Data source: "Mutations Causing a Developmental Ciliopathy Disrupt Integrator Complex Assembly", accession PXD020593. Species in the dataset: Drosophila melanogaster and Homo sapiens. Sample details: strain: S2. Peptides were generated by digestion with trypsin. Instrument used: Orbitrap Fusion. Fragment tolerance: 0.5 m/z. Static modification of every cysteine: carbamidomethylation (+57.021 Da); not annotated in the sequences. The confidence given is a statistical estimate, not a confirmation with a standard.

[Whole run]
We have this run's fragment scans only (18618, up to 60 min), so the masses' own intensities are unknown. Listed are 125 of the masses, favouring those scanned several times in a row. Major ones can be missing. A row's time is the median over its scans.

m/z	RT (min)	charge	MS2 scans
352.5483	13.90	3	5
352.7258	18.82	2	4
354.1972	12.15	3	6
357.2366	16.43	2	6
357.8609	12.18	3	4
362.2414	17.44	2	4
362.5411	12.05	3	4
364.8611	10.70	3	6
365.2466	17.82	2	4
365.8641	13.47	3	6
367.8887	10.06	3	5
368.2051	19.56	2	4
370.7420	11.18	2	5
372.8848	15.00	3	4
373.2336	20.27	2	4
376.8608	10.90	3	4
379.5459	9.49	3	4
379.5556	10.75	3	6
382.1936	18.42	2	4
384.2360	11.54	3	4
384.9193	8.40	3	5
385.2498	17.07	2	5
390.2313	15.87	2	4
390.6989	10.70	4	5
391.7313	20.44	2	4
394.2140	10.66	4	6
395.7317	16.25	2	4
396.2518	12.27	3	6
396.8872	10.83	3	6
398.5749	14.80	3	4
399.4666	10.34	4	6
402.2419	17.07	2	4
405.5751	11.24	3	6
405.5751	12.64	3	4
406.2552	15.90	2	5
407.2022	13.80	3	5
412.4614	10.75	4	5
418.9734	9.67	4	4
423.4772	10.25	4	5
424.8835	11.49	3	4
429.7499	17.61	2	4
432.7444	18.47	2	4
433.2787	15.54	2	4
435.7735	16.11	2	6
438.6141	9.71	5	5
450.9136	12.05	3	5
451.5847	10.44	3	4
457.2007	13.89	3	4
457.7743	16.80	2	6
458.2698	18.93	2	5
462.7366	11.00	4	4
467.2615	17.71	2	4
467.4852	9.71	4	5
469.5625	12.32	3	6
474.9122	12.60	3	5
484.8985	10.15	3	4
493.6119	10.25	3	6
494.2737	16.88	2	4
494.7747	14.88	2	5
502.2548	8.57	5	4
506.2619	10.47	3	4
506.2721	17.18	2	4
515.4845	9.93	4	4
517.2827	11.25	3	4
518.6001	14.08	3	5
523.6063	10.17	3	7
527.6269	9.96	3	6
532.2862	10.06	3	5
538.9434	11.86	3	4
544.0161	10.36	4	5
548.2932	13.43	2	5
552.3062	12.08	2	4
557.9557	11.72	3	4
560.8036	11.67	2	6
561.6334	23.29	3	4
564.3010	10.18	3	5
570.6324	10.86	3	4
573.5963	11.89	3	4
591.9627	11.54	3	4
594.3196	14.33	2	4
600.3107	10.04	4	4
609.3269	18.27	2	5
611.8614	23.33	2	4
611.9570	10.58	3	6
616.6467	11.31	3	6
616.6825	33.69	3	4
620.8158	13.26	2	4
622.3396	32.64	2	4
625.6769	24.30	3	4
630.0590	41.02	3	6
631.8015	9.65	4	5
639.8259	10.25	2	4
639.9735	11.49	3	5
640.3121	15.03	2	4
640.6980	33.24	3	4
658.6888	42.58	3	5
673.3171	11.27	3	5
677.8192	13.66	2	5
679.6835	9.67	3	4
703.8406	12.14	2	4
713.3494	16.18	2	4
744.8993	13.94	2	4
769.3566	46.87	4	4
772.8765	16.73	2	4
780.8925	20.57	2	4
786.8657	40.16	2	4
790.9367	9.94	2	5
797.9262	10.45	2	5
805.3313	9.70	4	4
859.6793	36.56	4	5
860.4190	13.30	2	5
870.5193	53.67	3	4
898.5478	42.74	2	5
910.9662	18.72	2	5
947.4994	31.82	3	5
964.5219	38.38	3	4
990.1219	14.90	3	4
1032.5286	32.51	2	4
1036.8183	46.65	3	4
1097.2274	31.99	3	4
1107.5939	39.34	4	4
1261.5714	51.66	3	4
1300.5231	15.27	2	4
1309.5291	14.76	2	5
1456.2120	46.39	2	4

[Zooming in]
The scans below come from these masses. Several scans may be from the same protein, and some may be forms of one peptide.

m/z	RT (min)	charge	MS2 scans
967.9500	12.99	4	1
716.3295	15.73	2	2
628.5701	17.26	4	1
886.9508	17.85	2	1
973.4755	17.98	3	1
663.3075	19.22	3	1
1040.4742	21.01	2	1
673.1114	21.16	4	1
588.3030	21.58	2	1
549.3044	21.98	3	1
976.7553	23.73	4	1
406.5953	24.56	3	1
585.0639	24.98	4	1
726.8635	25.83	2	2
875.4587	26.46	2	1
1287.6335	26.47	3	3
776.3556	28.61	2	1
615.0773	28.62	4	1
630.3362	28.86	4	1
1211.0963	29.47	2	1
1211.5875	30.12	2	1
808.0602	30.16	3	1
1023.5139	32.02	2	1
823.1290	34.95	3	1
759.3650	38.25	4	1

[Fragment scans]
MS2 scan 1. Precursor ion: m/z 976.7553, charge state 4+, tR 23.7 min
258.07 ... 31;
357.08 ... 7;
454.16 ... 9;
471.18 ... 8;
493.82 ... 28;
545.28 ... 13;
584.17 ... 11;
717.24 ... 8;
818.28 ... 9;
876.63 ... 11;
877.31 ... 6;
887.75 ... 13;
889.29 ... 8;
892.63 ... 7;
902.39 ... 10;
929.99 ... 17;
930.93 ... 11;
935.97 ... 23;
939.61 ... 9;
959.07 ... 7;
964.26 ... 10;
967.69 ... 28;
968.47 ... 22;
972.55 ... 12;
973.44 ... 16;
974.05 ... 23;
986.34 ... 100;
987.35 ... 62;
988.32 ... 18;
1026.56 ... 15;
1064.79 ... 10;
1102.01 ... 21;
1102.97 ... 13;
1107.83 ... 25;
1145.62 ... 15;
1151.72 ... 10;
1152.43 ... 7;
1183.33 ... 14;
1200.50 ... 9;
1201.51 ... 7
Annotation: b3 at 258.07, b4 at 357.08, b5-NH3 at 454.16, b5 at 471.18, y10^2+ at 493.82, y5 at 545.28, b6 at 584.17, y7 at 717.24, y8 at 818.28, y17^2+ at 876.63, y9 at 889.29, b25^3+ at 902.39, y10 at 986.34, y10 13C at 987.35, y30^3+ at 1064.79, y21^2+ at 1102.01, y31^3+ at 1107.83, y22^2+ at 1151.72, y12 at 1200.50, y12 13C at 1201.51
Candidates, best first:
1. SGIVNIEDSGDKCQVVSVHKPGFHLTIPATGDVVTAR: 99%
Source protein: Csl4 (Csl4, Q9VKJ4)

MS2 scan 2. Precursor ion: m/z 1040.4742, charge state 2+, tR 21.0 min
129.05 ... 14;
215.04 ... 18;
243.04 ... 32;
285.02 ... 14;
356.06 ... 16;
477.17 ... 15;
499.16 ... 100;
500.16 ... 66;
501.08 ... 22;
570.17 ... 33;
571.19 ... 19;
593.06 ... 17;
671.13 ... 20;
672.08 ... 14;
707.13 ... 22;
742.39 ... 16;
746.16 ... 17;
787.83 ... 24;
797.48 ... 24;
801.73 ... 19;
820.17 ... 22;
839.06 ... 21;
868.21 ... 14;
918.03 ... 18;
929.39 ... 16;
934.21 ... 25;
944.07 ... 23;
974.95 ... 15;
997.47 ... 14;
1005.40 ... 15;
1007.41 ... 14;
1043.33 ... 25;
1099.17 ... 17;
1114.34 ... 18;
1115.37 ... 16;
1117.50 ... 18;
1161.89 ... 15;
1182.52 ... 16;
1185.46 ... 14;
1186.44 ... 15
Annotation: y1-H2O at 129.05, b3 at 285.02, b4 at 356.06, y4 at 477.17, a6 at 499.16, y6 at 707.13, y7 at 820.17, b10-H2O at 929.39, y8 at 934.21, y9 at 1005.40
Candidates, best first:
1. GLNAGNTMTSQANIDDGSWK: 90%
Source protein: Chip, isoform B (Chi, Q7KVG9)

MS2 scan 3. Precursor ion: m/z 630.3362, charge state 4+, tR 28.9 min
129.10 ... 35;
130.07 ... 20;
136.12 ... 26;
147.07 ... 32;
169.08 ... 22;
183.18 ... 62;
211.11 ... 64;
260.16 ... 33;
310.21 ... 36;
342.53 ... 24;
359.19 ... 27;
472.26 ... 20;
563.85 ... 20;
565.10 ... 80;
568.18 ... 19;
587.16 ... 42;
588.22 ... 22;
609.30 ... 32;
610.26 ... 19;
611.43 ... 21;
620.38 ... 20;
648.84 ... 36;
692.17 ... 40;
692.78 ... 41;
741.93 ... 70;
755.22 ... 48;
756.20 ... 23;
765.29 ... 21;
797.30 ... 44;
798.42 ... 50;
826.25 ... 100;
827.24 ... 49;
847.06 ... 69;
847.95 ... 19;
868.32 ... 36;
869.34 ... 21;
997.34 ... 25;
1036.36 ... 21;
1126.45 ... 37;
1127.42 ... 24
Annotation: y1 at 147.07, y2 at 260.16, b6^2+ at 342.53, y3 at 359.19, y4 at 472.26, y10^2+ at 563.85, y16^3+ at 565.10, b11^2+ at 568.18, b5 at 587.16, y5 at 609.30, y11^2+ at 620.38, y12^2+ at 648.84, y13^2+ at 692.78, y14^2+ at 741.93, b7 at 755.22, b7 13C at 756.20, y7 at 797.30, y15^2+ at 798.42, b8 at 826.25, b8 13C at 827.24, y16^2+ at 847.06, y8 at 868.32, y8 13C at 869.34, y9 at 997.34, b10 at 1036.36, y10 at 1126.45, y10 13C at 1127.42
Candidates, best first:
1. AKEEEPAAPLVSGIEEAGMHIVLK: 99%
Source protein: Protein penguin (peng, O61345)

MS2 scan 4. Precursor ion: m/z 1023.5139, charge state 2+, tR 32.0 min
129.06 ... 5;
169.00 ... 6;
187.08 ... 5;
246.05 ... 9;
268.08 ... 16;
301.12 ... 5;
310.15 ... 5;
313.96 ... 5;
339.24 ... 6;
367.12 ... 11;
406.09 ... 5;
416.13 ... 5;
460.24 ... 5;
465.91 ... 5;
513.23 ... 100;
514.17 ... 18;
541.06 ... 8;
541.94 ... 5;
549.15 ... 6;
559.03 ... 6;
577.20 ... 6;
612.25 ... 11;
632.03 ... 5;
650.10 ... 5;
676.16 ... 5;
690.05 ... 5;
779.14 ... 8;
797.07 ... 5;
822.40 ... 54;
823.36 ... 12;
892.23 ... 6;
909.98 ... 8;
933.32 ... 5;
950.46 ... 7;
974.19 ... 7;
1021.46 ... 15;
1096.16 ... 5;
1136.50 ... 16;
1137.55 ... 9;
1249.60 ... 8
Annotation: y1-H2O at 129.06, y2 at 246.05, b3-H2O at 313.96, y4 at 416.13, y5 at 513.23, y5 13C at 514.17, b5 at 549.15, y6 at 612.25, b6-H2O at 632.03, b6 at 650.10, b7-H2O at 779.14, b7 at 797.07, y8 at 822.40, y8 13C at 823.36, b8-H2O at 892.23, y9 at 950.46, y10 at 1021.46, b10 at 1096.16, y11 at 1136.50, y11 13C at 1137.55, y12 at 1249.60
Candidates, best first:
1. DSEGCTFLDAQPLVPAVVK: 99%
Source protein: LD40415p (Dmel\CG14005, Q9VMM4)

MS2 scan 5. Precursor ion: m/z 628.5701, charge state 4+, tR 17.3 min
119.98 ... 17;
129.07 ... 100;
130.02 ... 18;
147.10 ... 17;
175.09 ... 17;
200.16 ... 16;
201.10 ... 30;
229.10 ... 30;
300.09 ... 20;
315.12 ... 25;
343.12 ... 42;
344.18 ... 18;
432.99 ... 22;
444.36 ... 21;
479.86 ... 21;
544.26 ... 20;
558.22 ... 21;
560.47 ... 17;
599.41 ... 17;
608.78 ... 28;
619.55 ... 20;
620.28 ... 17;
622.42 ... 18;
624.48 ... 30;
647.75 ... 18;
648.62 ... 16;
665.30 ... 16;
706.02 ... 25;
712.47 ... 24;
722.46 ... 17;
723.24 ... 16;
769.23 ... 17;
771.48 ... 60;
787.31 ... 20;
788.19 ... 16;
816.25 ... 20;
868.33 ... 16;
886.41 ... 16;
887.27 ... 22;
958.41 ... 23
Annotation: y1 at 175.09, b2 at 200.16, y2-NH3 at 229.10, y3 at 343.12, y9^2+ at 479.86, y10^2+ at 544.26, y5 at 558.22, y11^2+ at 608.78, y12^2+ at 665.30, y19^3+ at 706.02, y21^3+ at 771.48, y14^2+ at 787.31, y7 at 816.25, y8 at 887.27, y9 at 958.41
Candidates, best first:
1. KAPVKAEDVEDIEEAAEESKPAR: 99%
Source protein: Recombination repair protein 1 (Rrp1, P27864)

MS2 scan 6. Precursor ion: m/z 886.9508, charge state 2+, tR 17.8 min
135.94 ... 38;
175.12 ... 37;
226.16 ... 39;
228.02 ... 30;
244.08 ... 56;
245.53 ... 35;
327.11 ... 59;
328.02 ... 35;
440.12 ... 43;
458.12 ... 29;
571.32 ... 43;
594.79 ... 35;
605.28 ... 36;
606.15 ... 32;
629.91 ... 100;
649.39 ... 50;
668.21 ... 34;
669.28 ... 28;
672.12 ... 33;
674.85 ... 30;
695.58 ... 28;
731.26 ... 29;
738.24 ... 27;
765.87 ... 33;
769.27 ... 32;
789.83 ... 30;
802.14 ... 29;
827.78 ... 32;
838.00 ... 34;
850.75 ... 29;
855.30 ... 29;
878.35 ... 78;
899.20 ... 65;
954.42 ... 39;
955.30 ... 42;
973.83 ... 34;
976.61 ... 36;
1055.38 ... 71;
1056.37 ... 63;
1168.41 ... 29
Annotation: y1 at 175.12, b2 at 244.08, b3-H2O at 327.11, b4-H2O at 440.12, b4 at 458.12, b5 at 605.28, y5 at 668.21, y13^2+ at 765.87, y6 at 769.27, y8 at 954.42, y9 at 1055.38, y10 at 1168.41
Candidates, best first:
1. NETIFITNATHEQVR: 99%
Source protein: Nuclear RNA export factor 1 (sbr, Q9U1H9)

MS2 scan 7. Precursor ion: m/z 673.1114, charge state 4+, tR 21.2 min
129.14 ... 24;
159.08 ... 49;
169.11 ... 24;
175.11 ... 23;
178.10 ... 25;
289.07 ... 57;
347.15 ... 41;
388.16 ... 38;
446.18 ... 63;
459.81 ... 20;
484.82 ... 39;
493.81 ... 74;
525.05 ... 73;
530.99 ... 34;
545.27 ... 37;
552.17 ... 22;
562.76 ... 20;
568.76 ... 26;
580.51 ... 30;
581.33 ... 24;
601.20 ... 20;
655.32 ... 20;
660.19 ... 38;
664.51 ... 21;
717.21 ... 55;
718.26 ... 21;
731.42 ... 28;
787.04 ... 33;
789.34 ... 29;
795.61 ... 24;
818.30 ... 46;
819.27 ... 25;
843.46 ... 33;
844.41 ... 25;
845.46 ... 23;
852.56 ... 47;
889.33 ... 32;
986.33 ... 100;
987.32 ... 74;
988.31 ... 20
Compared with scan 1, this peptide measures about 1214.58 Da lighter. The peaks in common include that scan's y5, y7, y8, y9, y10 and y10^2+.
Annotation: y1 at 175.11, b2 at 289.07, y3 at 347.15, b3 at 388.16, y4 at 446.18, b12^3+ at 459.81, y10^2+ at 493.81, b14^3+ at 530.99, y5 at 545.27, b15^3+ at 568.76, y12^2+ or b16^3+ at 601.20, b6-H2O at 655.32, y6 at 660.19, y7 at 717.21, y7 13C at 718.26, b14-H2O^2+ at 787.04, b14^2+ or y23-NH3^3+ at 795.61, y8 at 818.30, y8 13C at 819.27, b15^2+ at 852.56, y9 at 889.33, y10 at 986.33, y10 13C at 987.32
Candidates, best first:
1. CQVVSVHKPGFHLTIPATGDVVTAR: 99%
Source protein: Csl4 (Csl4, Q9VKJ4)

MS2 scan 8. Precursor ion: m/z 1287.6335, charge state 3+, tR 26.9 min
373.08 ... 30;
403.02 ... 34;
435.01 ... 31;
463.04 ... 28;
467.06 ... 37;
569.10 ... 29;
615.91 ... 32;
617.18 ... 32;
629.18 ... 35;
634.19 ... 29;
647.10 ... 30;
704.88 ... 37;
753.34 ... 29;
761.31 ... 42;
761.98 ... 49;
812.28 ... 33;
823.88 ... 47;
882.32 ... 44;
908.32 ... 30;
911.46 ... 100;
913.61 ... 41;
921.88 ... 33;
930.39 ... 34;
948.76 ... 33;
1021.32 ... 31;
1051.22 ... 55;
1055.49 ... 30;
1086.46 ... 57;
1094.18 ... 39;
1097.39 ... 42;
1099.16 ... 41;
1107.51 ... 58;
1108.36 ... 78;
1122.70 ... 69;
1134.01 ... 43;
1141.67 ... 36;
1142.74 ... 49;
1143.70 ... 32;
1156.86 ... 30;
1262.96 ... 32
Annotation: none made
Candidates, best first: unknown

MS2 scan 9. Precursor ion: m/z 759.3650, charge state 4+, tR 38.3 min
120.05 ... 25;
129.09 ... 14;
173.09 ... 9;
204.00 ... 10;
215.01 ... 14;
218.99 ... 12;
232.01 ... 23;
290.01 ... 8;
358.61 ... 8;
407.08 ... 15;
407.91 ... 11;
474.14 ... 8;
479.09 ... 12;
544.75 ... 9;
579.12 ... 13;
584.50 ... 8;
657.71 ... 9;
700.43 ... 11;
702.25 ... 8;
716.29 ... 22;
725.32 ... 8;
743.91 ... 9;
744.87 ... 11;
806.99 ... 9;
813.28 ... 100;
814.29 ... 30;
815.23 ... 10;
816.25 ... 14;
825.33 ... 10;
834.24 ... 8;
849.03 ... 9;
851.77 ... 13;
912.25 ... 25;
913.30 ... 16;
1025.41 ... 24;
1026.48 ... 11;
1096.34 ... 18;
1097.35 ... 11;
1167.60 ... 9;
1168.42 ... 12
Annotation: immonium F at 120.05, a2 at 204.00, b2 at 232.01, y5^2+ at 290.01, y6^2+ at 358.61, y7^2+ at 407.08, y5 at 579.12, y11^2+ at 584.50, y12^2+ at 657.71, y6 at 716.29, b12^2+ at 725.32, y14^2+ at 743.91, y7 at 813.28, y7 13C at 814.29, b14-H2O^2+ at 816.25, b14^2+ at 825.33, b7 at 849.03, b15-H2O^2+ at 851.77, y8 at 912.25, y8 13C at 913.30, y9 at 1025.41, y9 13C at 1026.48, y10 at 1096.34, y10 13C at 1097.35, y11 at 1167.60
Candidates, best first:
1. ACDEDEEKLEETVTAFAALVPHMLSTK: 99%
Source protein: Protein penguin (peng, O61345)

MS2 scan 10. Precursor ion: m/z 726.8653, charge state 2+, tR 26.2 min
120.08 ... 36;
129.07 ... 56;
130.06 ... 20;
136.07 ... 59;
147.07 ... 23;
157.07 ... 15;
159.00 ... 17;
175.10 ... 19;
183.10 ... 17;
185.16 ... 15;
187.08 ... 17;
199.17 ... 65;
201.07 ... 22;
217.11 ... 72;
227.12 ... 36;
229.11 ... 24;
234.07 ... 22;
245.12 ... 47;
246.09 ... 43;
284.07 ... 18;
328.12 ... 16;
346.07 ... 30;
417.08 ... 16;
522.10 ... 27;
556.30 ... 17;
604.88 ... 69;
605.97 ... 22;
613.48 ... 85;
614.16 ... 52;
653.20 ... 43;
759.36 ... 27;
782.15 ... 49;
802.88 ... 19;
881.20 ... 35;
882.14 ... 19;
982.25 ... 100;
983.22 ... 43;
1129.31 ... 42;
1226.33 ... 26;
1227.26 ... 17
Annotation: immonium F at 120.08, y1 at 147.07, a2 at 199.17, b2 at 227.12, y2 at 234.07, y4 at 522.10, y9-H2O^2+ at 556.30, y10^2+ at 613.48, y5 at 653.20, y6 at 782.15, y7 at 881.20, y7 13C at 882.14, y8 at 982.25, y8 13C at 983.22, y9 at 1129.31, y10 at 1226.33, y10 13C at 1227.26
Candidates, best first:
1. LLPFTVEMCQSK: 99%
Source protein: Protein penguin (peng, O61345)

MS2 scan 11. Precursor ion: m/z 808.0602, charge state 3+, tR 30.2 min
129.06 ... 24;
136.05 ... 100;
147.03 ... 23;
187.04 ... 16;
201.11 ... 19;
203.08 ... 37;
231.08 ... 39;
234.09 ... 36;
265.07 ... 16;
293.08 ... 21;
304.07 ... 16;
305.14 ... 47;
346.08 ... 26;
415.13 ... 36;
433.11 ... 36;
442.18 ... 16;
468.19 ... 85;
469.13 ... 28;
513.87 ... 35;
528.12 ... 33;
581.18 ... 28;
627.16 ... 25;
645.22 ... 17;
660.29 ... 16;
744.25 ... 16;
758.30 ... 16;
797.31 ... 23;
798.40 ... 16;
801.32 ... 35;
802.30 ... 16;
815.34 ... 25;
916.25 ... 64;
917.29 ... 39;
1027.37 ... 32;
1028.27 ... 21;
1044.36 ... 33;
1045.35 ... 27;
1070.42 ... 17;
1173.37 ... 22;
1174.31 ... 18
Annotation: y1-H2O at 129.06, immonium Y at 136.05, y1 at 147.03, a2 at 203.08, b2 at 231.08, y2 at 234.09, y3 at 305.14, b3 at 346.08, b4-H2O at 415.13, b4 at 433.11, y4 at 468.19, y4 13C at 469.13, b5-H2O at 528.12, y5 at 581.18, b6-H2O at 627.16, b6 at 645.22, y11-NH3^2+ or y11-H2O^2+ at 660.29, y6 at 744.25, b7 at 758.30, b8-H2O at 797.31, y7 at 801.32, y7 13C at 802.30, b8 at 815.34, y8 at 916.25, y8 13C at 917.29, y9-NH3 at 1027.37, y9-NH3 13C at 1028.27, y9 at 1044.36, y9 13C at 1045.35, y10 at 1173.37, y10 13C at 1174.31
Candidates, best first:
1. TEDSIVLGIGTYEQN[Deamidated]GYIYASK: 95%
Source protein: Csl4 (Csl4, Q9VKJ4)

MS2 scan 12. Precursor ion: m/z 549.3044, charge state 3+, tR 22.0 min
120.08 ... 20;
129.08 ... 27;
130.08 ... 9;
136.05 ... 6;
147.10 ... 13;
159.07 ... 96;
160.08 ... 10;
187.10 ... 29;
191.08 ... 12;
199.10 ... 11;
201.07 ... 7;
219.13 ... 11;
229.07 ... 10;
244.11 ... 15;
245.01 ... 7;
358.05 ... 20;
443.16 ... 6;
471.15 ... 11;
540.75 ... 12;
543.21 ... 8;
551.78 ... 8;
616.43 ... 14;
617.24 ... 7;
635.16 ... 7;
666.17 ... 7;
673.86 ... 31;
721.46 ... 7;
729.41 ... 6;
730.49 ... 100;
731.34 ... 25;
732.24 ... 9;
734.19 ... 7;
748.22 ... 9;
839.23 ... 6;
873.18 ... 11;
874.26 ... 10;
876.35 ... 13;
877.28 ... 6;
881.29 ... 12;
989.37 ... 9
Annotation: y1-H2O at 129.08, y1 at 147.10, a2 at 159.07, b2 at 187.10, y9^2+ at 551.78, y10^2+ at 616.43, y11^2+ at 673.86, y12-H2O^2+ at 721.46, y12^2+ at 730.49, y6 at 748.22, y7 at 876.35, y7 13C at 877.28, y8 at 989.37
Candidates, best first:
1. SVLDEIIKQEESKK: 99%
Source protein: RE65257p (kin17, Q8SXR2)

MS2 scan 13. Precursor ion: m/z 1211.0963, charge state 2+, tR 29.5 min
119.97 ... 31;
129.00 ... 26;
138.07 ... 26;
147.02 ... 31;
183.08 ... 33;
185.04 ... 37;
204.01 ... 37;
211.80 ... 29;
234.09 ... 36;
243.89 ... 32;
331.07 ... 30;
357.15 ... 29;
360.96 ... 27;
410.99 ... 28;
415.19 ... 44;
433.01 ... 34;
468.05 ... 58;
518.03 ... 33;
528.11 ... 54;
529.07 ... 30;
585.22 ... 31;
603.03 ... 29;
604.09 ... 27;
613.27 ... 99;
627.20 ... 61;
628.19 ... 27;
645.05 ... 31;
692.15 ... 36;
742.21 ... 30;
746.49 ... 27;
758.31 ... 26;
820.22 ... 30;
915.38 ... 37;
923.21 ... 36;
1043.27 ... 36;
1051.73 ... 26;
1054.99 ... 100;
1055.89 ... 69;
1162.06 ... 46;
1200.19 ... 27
Against scan 11, the neutral mass is about 0.98 Da lighter. The peaks in common include scan 11's b4, b6, b7, y1, y2 and y4.
Annotation: y1-H2O at 129.00, y1 at 147.02, y2 at 234.09, b4 at 433.01, y4 at 468.05, b5-H2O at 528.11, b6-H2O at 627.20, b6-H2O 13C at 628.19, b6 at 645.05, b7 at 758.31, y8 at 915.38, y9 at 1043.27
Candidates, best first:
1. TEDSIVLGIGTYEQNGYIYASK: 90%
Source protein: Csl4 (Csl4, Q9VKJ4)

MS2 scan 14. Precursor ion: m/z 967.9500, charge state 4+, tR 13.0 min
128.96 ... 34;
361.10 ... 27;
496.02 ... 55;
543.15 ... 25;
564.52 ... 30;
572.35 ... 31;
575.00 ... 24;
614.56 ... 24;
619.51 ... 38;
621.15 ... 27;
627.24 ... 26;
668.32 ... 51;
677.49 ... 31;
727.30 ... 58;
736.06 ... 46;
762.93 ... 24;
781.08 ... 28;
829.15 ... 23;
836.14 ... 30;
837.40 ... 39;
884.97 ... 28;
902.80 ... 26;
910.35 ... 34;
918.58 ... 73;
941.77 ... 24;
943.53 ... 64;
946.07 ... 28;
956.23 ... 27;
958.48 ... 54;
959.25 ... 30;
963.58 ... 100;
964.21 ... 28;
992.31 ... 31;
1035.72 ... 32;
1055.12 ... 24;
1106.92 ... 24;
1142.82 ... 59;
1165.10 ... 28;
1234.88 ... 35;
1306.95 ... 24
Annotation: y1-H2O at 128.96, y4-NH3 at 361.10, b10^2+ at 572.35, y24^3+ at 829.15, b8 at 943.53, prec-H2O^4+ at 963.58, y19^2+ at 992.31, y20^2+ at 1035.72, b20-H2O^2+ or b20-NH3^2+ at 1106.92, y32^3+ or y22^2+ at 1142.82, y25^2+ at 1306.95
Candidates, best first:
1. DNLTPHQHSLLQSLSQSQSQSHSHAHSTDSSQSGSK: 90%
Source protein: LD26007p (meso18E, Q9V3Z3)

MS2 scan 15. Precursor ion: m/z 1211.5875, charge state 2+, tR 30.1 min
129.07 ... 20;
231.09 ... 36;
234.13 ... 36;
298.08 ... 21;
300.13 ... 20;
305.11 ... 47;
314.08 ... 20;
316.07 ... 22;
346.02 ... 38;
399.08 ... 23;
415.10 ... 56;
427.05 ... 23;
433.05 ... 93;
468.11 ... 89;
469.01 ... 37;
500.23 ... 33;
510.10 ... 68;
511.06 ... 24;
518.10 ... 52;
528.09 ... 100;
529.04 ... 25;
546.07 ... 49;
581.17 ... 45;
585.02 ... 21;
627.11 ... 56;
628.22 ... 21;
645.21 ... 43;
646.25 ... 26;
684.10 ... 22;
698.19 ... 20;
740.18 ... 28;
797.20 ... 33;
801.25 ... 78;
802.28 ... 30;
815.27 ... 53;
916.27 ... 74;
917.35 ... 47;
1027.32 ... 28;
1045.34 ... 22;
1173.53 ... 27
The same neutral mass as scan 11, at another charge and at about the same time. Shared peaks include that scan's b8, y2, y3, y4, y5, y7, y8 and y10.
Annotation: y1-H2O at 129.07, b2 at 231.09, y2 at 234.13, y3 at 305.11, b3 at 346.02, b4-H2O at 415.10, b4 at 433.05, y4 at 468.11, y4 13C at 469.01, a5 at 518.10, b5-H2O at 528.09, b5-H2O 13C at 529.04, b5 at 546.07, y5 at 581.17, b6-H2O at 627.11, b6-H2O 13C at 628.22, b6 at 645.21, b7-H2O at 740.18, b8-H2O at 797.20, y7 at 801.25, y7 13C at 802.28, b8 at 815.27, y8 at 916.27, y8 13C at 917.35, y9-NH3 at 1027.32, y10 at 1173.53
Candidates, best first:
1. TEDSIVLGIGTYEQN[Deamidated]GYIYASK: 95%
Source protein: Csl4 (Csl4, Q9VKJ4)

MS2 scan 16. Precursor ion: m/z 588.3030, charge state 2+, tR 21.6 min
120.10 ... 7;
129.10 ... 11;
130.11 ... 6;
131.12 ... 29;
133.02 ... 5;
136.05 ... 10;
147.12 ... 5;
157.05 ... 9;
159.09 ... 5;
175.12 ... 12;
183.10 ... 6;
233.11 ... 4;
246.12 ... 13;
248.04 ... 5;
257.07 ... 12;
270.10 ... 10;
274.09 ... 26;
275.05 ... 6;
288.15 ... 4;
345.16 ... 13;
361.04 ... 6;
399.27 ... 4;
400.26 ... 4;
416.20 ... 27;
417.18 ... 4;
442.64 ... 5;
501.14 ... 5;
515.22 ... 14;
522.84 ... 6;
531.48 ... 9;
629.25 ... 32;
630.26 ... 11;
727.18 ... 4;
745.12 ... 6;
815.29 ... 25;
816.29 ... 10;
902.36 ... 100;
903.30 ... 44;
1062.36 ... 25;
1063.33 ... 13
Annotation: y1-H2O at 157.05, immonium W at 159.09, y1 at 175.12, a2 at 246.12, y2-H2O at 270.10, b2 at 274.09, y2 at 288.15, y3 at 345.16, b3 at 361.04, y4 at 416.20, y4 13C at 417.18, y8-H2O^2+ at 442.64, y5 at 515.22, y9-H2O^2+ at 522.84, y6 at 629.25, y6 13C at 630.26, y7 at 815.29, y7 13C at 816.29, y8 at 902.36, y8 13C at 903.30, y9 at 1062.36, y9 13C at 1063.33
Candidates, best first:
1. ICSWNVAGLR: 99%
Source protein: Recombination repair protein 1 (Rrp1, P27864)

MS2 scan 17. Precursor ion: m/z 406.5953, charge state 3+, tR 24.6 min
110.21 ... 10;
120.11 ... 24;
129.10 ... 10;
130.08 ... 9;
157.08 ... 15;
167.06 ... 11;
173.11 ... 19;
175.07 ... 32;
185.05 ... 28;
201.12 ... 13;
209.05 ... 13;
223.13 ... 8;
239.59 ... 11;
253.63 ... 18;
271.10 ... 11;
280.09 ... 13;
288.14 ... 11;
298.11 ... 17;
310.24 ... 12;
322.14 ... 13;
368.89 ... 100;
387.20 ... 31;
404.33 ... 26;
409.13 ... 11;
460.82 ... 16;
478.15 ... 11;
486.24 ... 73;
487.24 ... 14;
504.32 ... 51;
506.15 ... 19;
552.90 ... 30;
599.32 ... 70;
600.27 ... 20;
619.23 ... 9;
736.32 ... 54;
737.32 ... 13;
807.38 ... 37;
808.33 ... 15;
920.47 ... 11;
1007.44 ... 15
Annotation: y1 at 175.07, y2-NH3 at 271.10, b3-H2O at 280.09, y2 at 288.14, b3 at 298.11, b6^2+ at 310.24, y6^2+ at 368.89, y3 at 387.20, y7^2+ at 404.33, y8^2+ at 460.82, y4 at 486.24, y4 13C at 487.24, y9^2+ at 504.32, y10^2+ at 552.90, y5 at 599.32, y5 13C at 600.27, b6 at 619.23, y6 at 736.32, y6 13C at 737.32, y7 at 807.38, y7 13C at 808.33, y8 at 920.47, y9 at 1007.44
Candidates, best first:
1. IPSLAHLVVLR: 99%
Source protein: Nuclear RNA export factor 1 (sbr, Q9U1H9)

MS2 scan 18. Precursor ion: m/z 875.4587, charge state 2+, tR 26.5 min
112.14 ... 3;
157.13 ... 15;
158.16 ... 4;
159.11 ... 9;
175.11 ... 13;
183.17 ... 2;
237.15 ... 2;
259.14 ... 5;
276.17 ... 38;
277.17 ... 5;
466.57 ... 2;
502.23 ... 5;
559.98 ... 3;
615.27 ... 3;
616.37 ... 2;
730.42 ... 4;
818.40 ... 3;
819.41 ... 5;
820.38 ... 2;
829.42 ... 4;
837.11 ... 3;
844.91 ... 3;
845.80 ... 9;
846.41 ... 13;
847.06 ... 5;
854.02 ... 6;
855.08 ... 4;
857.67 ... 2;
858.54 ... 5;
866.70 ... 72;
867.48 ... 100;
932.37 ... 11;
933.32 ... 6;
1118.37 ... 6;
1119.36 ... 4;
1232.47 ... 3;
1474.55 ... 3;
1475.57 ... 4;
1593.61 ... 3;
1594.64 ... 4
Annotation: y1-H2O at 157.13, immonium W at 159.11, y1 at 175.11, b2-NH3 at 237.15, y2-NH3 at 259.14, y2 at 276.17, y4-NH3 at 502.23, b9^2+ at 559.98, y5-NH3 at 615.27, y6 at 818.40, b7 at 819.41, b7 13C at 820.38, prec-H2O^2+ at 866.70, b8 at 932.37, b8 13C at 933.32
Candidates, best first:
1. RPLSAYMLWLNETR: 99%
Source protein: High mobility group protein Z (HmgZ, Q06943)

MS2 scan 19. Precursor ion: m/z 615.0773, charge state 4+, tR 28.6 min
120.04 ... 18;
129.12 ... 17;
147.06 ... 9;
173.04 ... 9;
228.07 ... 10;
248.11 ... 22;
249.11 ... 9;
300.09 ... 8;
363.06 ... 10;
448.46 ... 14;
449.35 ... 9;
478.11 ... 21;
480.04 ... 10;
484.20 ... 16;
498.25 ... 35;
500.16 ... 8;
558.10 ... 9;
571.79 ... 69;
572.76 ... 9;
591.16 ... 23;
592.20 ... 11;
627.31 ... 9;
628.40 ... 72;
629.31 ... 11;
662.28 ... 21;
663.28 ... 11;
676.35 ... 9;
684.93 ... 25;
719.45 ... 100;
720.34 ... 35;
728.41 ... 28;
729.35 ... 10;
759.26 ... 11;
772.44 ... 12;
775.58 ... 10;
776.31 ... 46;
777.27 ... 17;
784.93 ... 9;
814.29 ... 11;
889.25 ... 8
Annotation: immonium F at 120.04, y1-H2O at 129.12, y1 at 147.06, y2 at 248.11, y3 at 363.06, y4 at 478.11, b9^2+ at 498.25, b10^2+ at 571.79, y5 at 591.16, y5 13C at 592.20, b11^2+ at 628.40, y6 at 662.28, y6 13C at 663.28, b12^2+ at 684.93, b13-H2O^2+ at 719.45, b13^2+ at 728.41, b7 at 759.26, y14-H2O^2+ at 772.44, y7 at 776.31, y7 13C at 777.27, b14^2+ at 784.93
Candidates, best first:
1. IANHEHGHVFLISLLNALDDTK: 99%
Source protein: Protein penguin (peng, O61345)

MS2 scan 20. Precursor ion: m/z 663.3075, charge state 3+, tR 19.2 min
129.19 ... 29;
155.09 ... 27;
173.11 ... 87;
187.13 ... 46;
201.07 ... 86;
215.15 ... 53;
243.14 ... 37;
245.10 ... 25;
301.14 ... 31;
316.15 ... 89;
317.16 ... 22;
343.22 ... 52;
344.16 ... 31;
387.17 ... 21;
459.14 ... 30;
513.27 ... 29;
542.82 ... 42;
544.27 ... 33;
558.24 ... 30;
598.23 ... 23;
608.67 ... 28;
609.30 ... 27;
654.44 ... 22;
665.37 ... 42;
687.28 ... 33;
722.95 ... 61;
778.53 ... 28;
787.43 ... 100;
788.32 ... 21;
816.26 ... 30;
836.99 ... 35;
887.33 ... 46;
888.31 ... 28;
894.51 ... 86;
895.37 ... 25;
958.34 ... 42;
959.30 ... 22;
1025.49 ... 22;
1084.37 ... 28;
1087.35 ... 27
Against scan 5, the neutral mass is about 523.35 Da lighter. Shared peaks include scan 5's y3, y5, y7, y8, y9, y11^2+, y12^2+ and y14^2+.
Annotation: a2 at 173.11, b2 at 201.07, b3 at 316.15, y3 at 343.22, a4 or b7^2+ at 387.17, y10^2+ or b5 at 544.27, y5 at 558.24, y11^2+ at 608.67, y12^2+ at 665.37, y6 at 687.28, y13^2+ at 722.95, y14-H2O^2+ at 778.53, y14^2+ at 787.43, y7 at 816.26, y15^2+ at 836.99, y8 at 887.33, y8 13C at 888.31, y16^2+ at 894.51, y9 at 958.34, y9 13C at 959.30, y10 at 1087.35
Candidates, best first:
1. AEDVEDIEEAAEESKPAR: 99%
Source protein: Recombination repair protein 1 (Rrp1, P27864)

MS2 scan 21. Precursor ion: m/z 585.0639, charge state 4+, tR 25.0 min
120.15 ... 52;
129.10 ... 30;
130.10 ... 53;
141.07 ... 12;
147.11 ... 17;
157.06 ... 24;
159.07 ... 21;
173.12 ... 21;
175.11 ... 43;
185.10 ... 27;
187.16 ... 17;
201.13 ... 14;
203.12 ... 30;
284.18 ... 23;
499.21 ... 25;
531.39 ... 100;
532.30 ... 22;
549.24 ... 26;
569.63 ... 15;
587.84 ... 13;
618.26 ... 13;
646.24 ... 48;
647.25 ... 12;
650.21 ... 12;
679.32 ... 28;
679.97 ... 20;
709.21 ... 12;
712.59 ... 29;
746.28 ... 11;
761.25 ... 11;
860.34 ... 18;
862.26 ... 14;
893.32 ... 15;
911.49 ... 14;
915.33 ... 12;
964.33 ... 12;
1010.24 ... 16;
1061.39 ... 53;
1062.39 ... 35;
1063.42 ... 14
Annotation: immonium F at 120.15, y1-H2O at 129.10, y1 at 147.11, a2 at 175.11, b2-H2O at 185.10, b2 at 203.12, b3-H2O at 284.18, y9^2+ at 531.39, y10^2+ at 587.84, y5 at 650.21, y19^3+ at 712.59, y20^3+ at 746.28, y7 at 893.32, y16^2+ at 911.49, y8 at 964.33, y9 at 1061.39, y9 13C at 1062.39
Candidates, best first:
1. TTVTLDKDAFALPADKEFNLK: 99%
Source protein: Recombination repair protein 1 (Rrp1, P27864)

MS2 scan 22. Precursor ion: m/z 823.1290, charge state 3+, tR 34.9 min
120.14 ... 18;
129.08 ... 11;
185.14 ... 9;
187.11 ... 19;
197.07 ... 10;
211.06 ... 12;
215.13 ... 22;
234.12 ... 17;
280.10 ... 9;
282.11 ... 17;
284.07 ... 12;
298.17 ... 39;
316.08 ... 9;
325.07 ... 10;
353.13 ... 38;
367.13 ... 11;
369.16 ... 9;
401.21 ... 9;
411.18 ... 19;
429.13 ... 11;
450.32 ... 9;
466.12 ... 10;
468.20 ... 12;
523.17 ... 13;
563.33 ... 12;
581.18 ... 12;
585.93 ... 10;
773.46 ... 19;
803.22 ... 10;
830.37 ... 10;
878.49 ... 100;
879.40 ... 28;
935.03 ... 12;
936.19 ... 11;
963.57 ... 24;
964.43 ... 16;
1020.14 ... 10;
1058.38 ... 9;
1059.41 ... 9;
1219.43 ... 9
Annotation: immonium F at 120.14, y1-H2O at 129.08, a2 at 187.11, b2-H2O at 197.07, b2 at 215.13, y2 at 234.12, b3-H2O at 298.17, b3 at 316.08, a4 at 401.21, b4-H2O at 411.18, b4 at 429.13, y15^2+ at 773.46, y16^2+ at 830.37, y17^2+ at 878.49, y18^2+ at 935.03, y19^2+ at 963.57, y20^2+ at 1020.14, y10 at 1059.41, y11 at 1219.43
Candidates, best first:
1. LTTLLGIPLAAIACGGNHSFLISK: 90%
Source protein: HECT and RLD domain containing E3 ubiquitin ligase 4, isoform C (Herc4, E8NHA2)

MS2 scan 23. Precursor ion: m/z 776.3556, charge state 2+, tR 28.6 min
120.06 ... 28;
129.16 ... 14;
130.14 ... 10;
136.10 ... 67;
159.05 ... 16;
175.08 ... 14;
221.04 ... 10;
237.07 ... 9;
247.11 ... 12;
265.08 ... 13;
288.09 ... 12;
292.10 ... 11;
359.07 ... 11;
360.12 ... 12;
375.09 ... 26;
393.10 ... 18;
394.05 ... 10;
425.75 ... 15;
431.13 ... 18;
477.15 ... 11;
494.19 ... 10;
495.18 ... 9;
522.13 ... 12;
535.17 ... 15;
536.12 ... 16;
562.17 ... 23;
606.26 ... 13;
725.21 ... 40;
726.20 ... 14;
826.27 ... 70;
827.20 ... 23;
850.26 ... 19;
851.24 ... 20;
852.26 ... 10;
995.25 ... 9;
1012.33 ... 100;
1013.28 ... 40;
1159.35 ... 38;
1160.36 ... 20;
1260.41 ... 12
Annotation: immonium F at 120.06, b2 at 129.16, immonium Y at 136.10, immonium W at 159.05, y1 at 175.08, b3 at 292.10, y3 at 360.12, b4-H2O at 375.09, b4 at 393.10, y4 at 431.13, b5-H2O at 522.13, y5 at 562.17, y6 at 725.21, y7 at 826.27, y8-NH3 at 995.25, y8 at 1012.33, y8 13C at 1013.28, y9 at 1159.35, y9 13C at 1160.36, y10 at 1260.41
Candidates, best first:
1. GAYTFWTYMANAR: 99%
Source protein: Recombination repair protein 1 (Rrp1, P27864)

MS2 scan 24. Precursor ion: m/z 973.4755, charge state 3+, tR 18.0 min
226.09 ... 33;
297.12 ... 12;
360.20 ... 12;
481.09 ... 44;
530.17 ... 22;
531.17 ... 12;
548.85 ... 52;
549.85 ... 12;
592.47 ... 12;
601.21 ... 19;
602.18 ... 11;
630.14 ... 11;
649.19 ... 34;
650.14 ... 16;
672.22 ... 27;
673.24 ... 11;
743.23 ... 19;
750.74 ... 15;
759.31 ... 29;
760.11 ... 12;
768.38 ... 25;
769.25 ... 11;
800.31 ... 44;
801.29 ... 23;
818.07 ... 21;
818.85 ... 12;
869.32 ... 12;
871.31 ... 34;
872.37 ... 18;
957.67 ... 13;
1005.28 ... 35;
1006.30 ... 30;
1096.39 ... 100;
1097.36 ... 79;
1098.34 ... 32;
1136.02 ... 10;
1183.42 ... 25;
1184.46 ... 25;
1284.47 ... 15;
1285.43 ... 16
Annotation: y3 at 360.20, b4 at 481.09, y5 at 530.17, y12^2+ at 548.85, y13^2+ at 592.47, y6 at 601.21, b6 at 649.19, b6 13C at 650.14, y7 at 672.22, y7 13C at 673.24, y8 at 743.23, b16-H2O^2+ at 759.31, b16^2+ at 768.38, y9 at 800.31, y9 13C at 801.29, b17^2+ at 818.07, y10 at 871.31, y10 13C at 872.37, y21^2+ at 957.67, b10 at 1005.28, y12 at 1096.39, y12 13C at 1097.36, y25^2+ at 1136.02, y13 at 1183.42, y14 at 1284.47
Candidates, best first:
1. SQHQPAPGAMPSTSSAVTSPQAGAAAGLQGR: 90%
Source protein: Nuclear RNA export factor 1 (sbr, Q9U1H9)

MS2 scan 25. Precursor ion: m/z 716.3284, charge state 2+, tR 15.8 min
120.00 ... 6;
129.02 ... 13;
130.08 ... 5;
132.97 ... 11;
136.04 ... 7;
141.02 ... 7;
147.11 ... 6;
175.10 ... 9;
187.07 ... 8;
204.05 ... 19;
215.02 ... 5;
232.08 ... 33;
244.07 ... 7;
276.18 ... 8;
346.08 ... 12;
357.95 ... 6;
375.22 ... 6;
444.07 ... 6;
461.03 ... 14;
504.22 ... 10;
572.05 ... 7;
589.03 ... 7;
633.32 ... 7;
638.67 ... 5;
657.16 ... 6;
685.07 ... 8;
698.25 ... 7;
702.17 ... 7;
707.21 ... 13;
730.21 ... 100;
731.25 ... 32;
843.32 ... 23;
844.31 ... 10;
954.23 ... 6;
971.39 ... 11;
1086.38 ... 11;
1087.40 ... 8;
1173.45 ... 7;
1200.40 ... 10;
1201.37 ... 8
Annotation: a1 at 132.97, y1 at 175.10, a2 at 204.05, b2-NH3 at 215.02, b2 at 232.08, y2 at 276.18, b3 at 346.08, y3-NH3 at 357.95, y3 at 375.22, b4-NH3 at 444.07, b4 at 461.03, y4 at 504.22, b5-NH3 at 572.05, b5 at 589.03, y5 at 633.32, b6-NH3 at 685.07, b6 at 702.17, prec-H2O^2+ at 707.21, y6 at 730.21, y6 13C at 731.25, y7 at 843.32, y7 13C at 844.31, y8-NH3 at 954.23, y8 at 971.39, y9 at 1086.38, y9 13C at 1087.40, y10 at 1200.40, y10 13C at 1201.37
Candidates, best first:
1. CANDQLPEEVTR: 99%
Source protein: Recombination repair protein 1 (Rrp1, P27864)

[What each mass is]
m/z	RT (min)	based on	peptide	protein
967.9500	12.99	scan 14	DNLTPHQHSLLQSLSQSQSQSHSHAHSTDSSQSGSK	meso18E
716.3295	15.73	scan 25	CANDQLPEEVTR	Rrp1
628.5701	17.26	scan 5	KAPVKAEDVEDIEEAAEESKPAR	Rrp1
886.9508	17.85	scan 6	NETIFITNATHEQVR	sbr
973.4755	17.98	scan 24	SQHQPAPGAMPSTSSAVTSPQAGAAAGLQGR	sbr
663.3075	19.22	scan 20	AEDVEDIEEAAEESKPAR	Rrp1
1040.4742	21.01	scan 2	GLNAGNTMTSQANIDDGSWK	Chi
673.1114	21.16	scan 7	CQVVSVHKPGFHLTIPATGDVVTAR	Csl4
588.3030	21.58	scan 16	ICSWNVAGLR	Rrp1
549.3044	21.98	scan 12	SVLDEIIKQEESKK	kin17
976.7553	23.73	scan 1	SGIVNIEDSGDKCQVVSVHKPGFHLTIPATGDVVTAR	Csl4
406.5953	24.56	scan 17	IPSLAHLVVLR	sbr
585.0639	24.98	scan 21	TTVTLDKDAFALPADKEFNLK	Rrp1
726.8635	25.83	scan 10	LLPFTVEMCQSK	peng
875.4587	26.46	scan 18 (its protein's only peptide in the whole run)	RPLSAYMLWLNETR	HmgZ (rests on one peptide)
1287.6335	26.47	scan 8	no label	-
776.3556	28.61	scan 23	GAYTFWTYMANAR	Rrp1
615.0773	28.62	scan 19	IANHEHGHVFLISLLNALDDTK	peng
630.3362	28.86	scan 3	AKEEEPAAPLVSGIEEAGMHIVLK	peng
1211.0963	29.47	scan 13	TEDSIVLGIGTYEQNGYIYASK	Csl4
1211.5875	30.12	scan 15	TEDSIVLGIGTYEQN[Deamidated]GYIYASK	Csl4
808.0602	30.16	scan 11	TEDSIVLGIGTYEQN[Deamidated]GYIYASK	Csl4
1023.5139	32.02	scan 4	DSEGCTFLDAQPLVPAVVK	LD40415p (Q9VMM4)
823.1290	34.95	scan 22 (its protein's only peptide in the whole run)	LTTLLGIPLAAIACGGNHSFLISK	Herc4 (rests on one peptide)
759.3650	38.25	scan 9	ACDEDEEKLEETVTAFAALVPHMLSTK	peng

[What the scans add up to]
- Scans 1, 7, 11, 13 and 15: 3 peptides of Csl4 (Csl4, Q9VKJ4). These scans cover residues 20-78 of its 204 residues.
- Scans 3, 9, 10 and 19: 4 peptides of Protein penguin (peng, O61345). These scans cover residues 204-215, 338-364, 396-417 and 627-650 of its 737 residues.
- Scans 5, 16, 20, 21, 23 and 25: 6 peptides of Recombination repair protein 1 (Rrp1, P27864). These scans cover residues 353-375, 408-438, 464-475 and 623-635 of its 679 residues.
- Scans 6, 17 and 24: 3 peptides of Nuclear RNA export factor 1 (sbr, Q9U1H9). These scans cover residues 292-302, 524-538 and 543-573 of its 672 residues.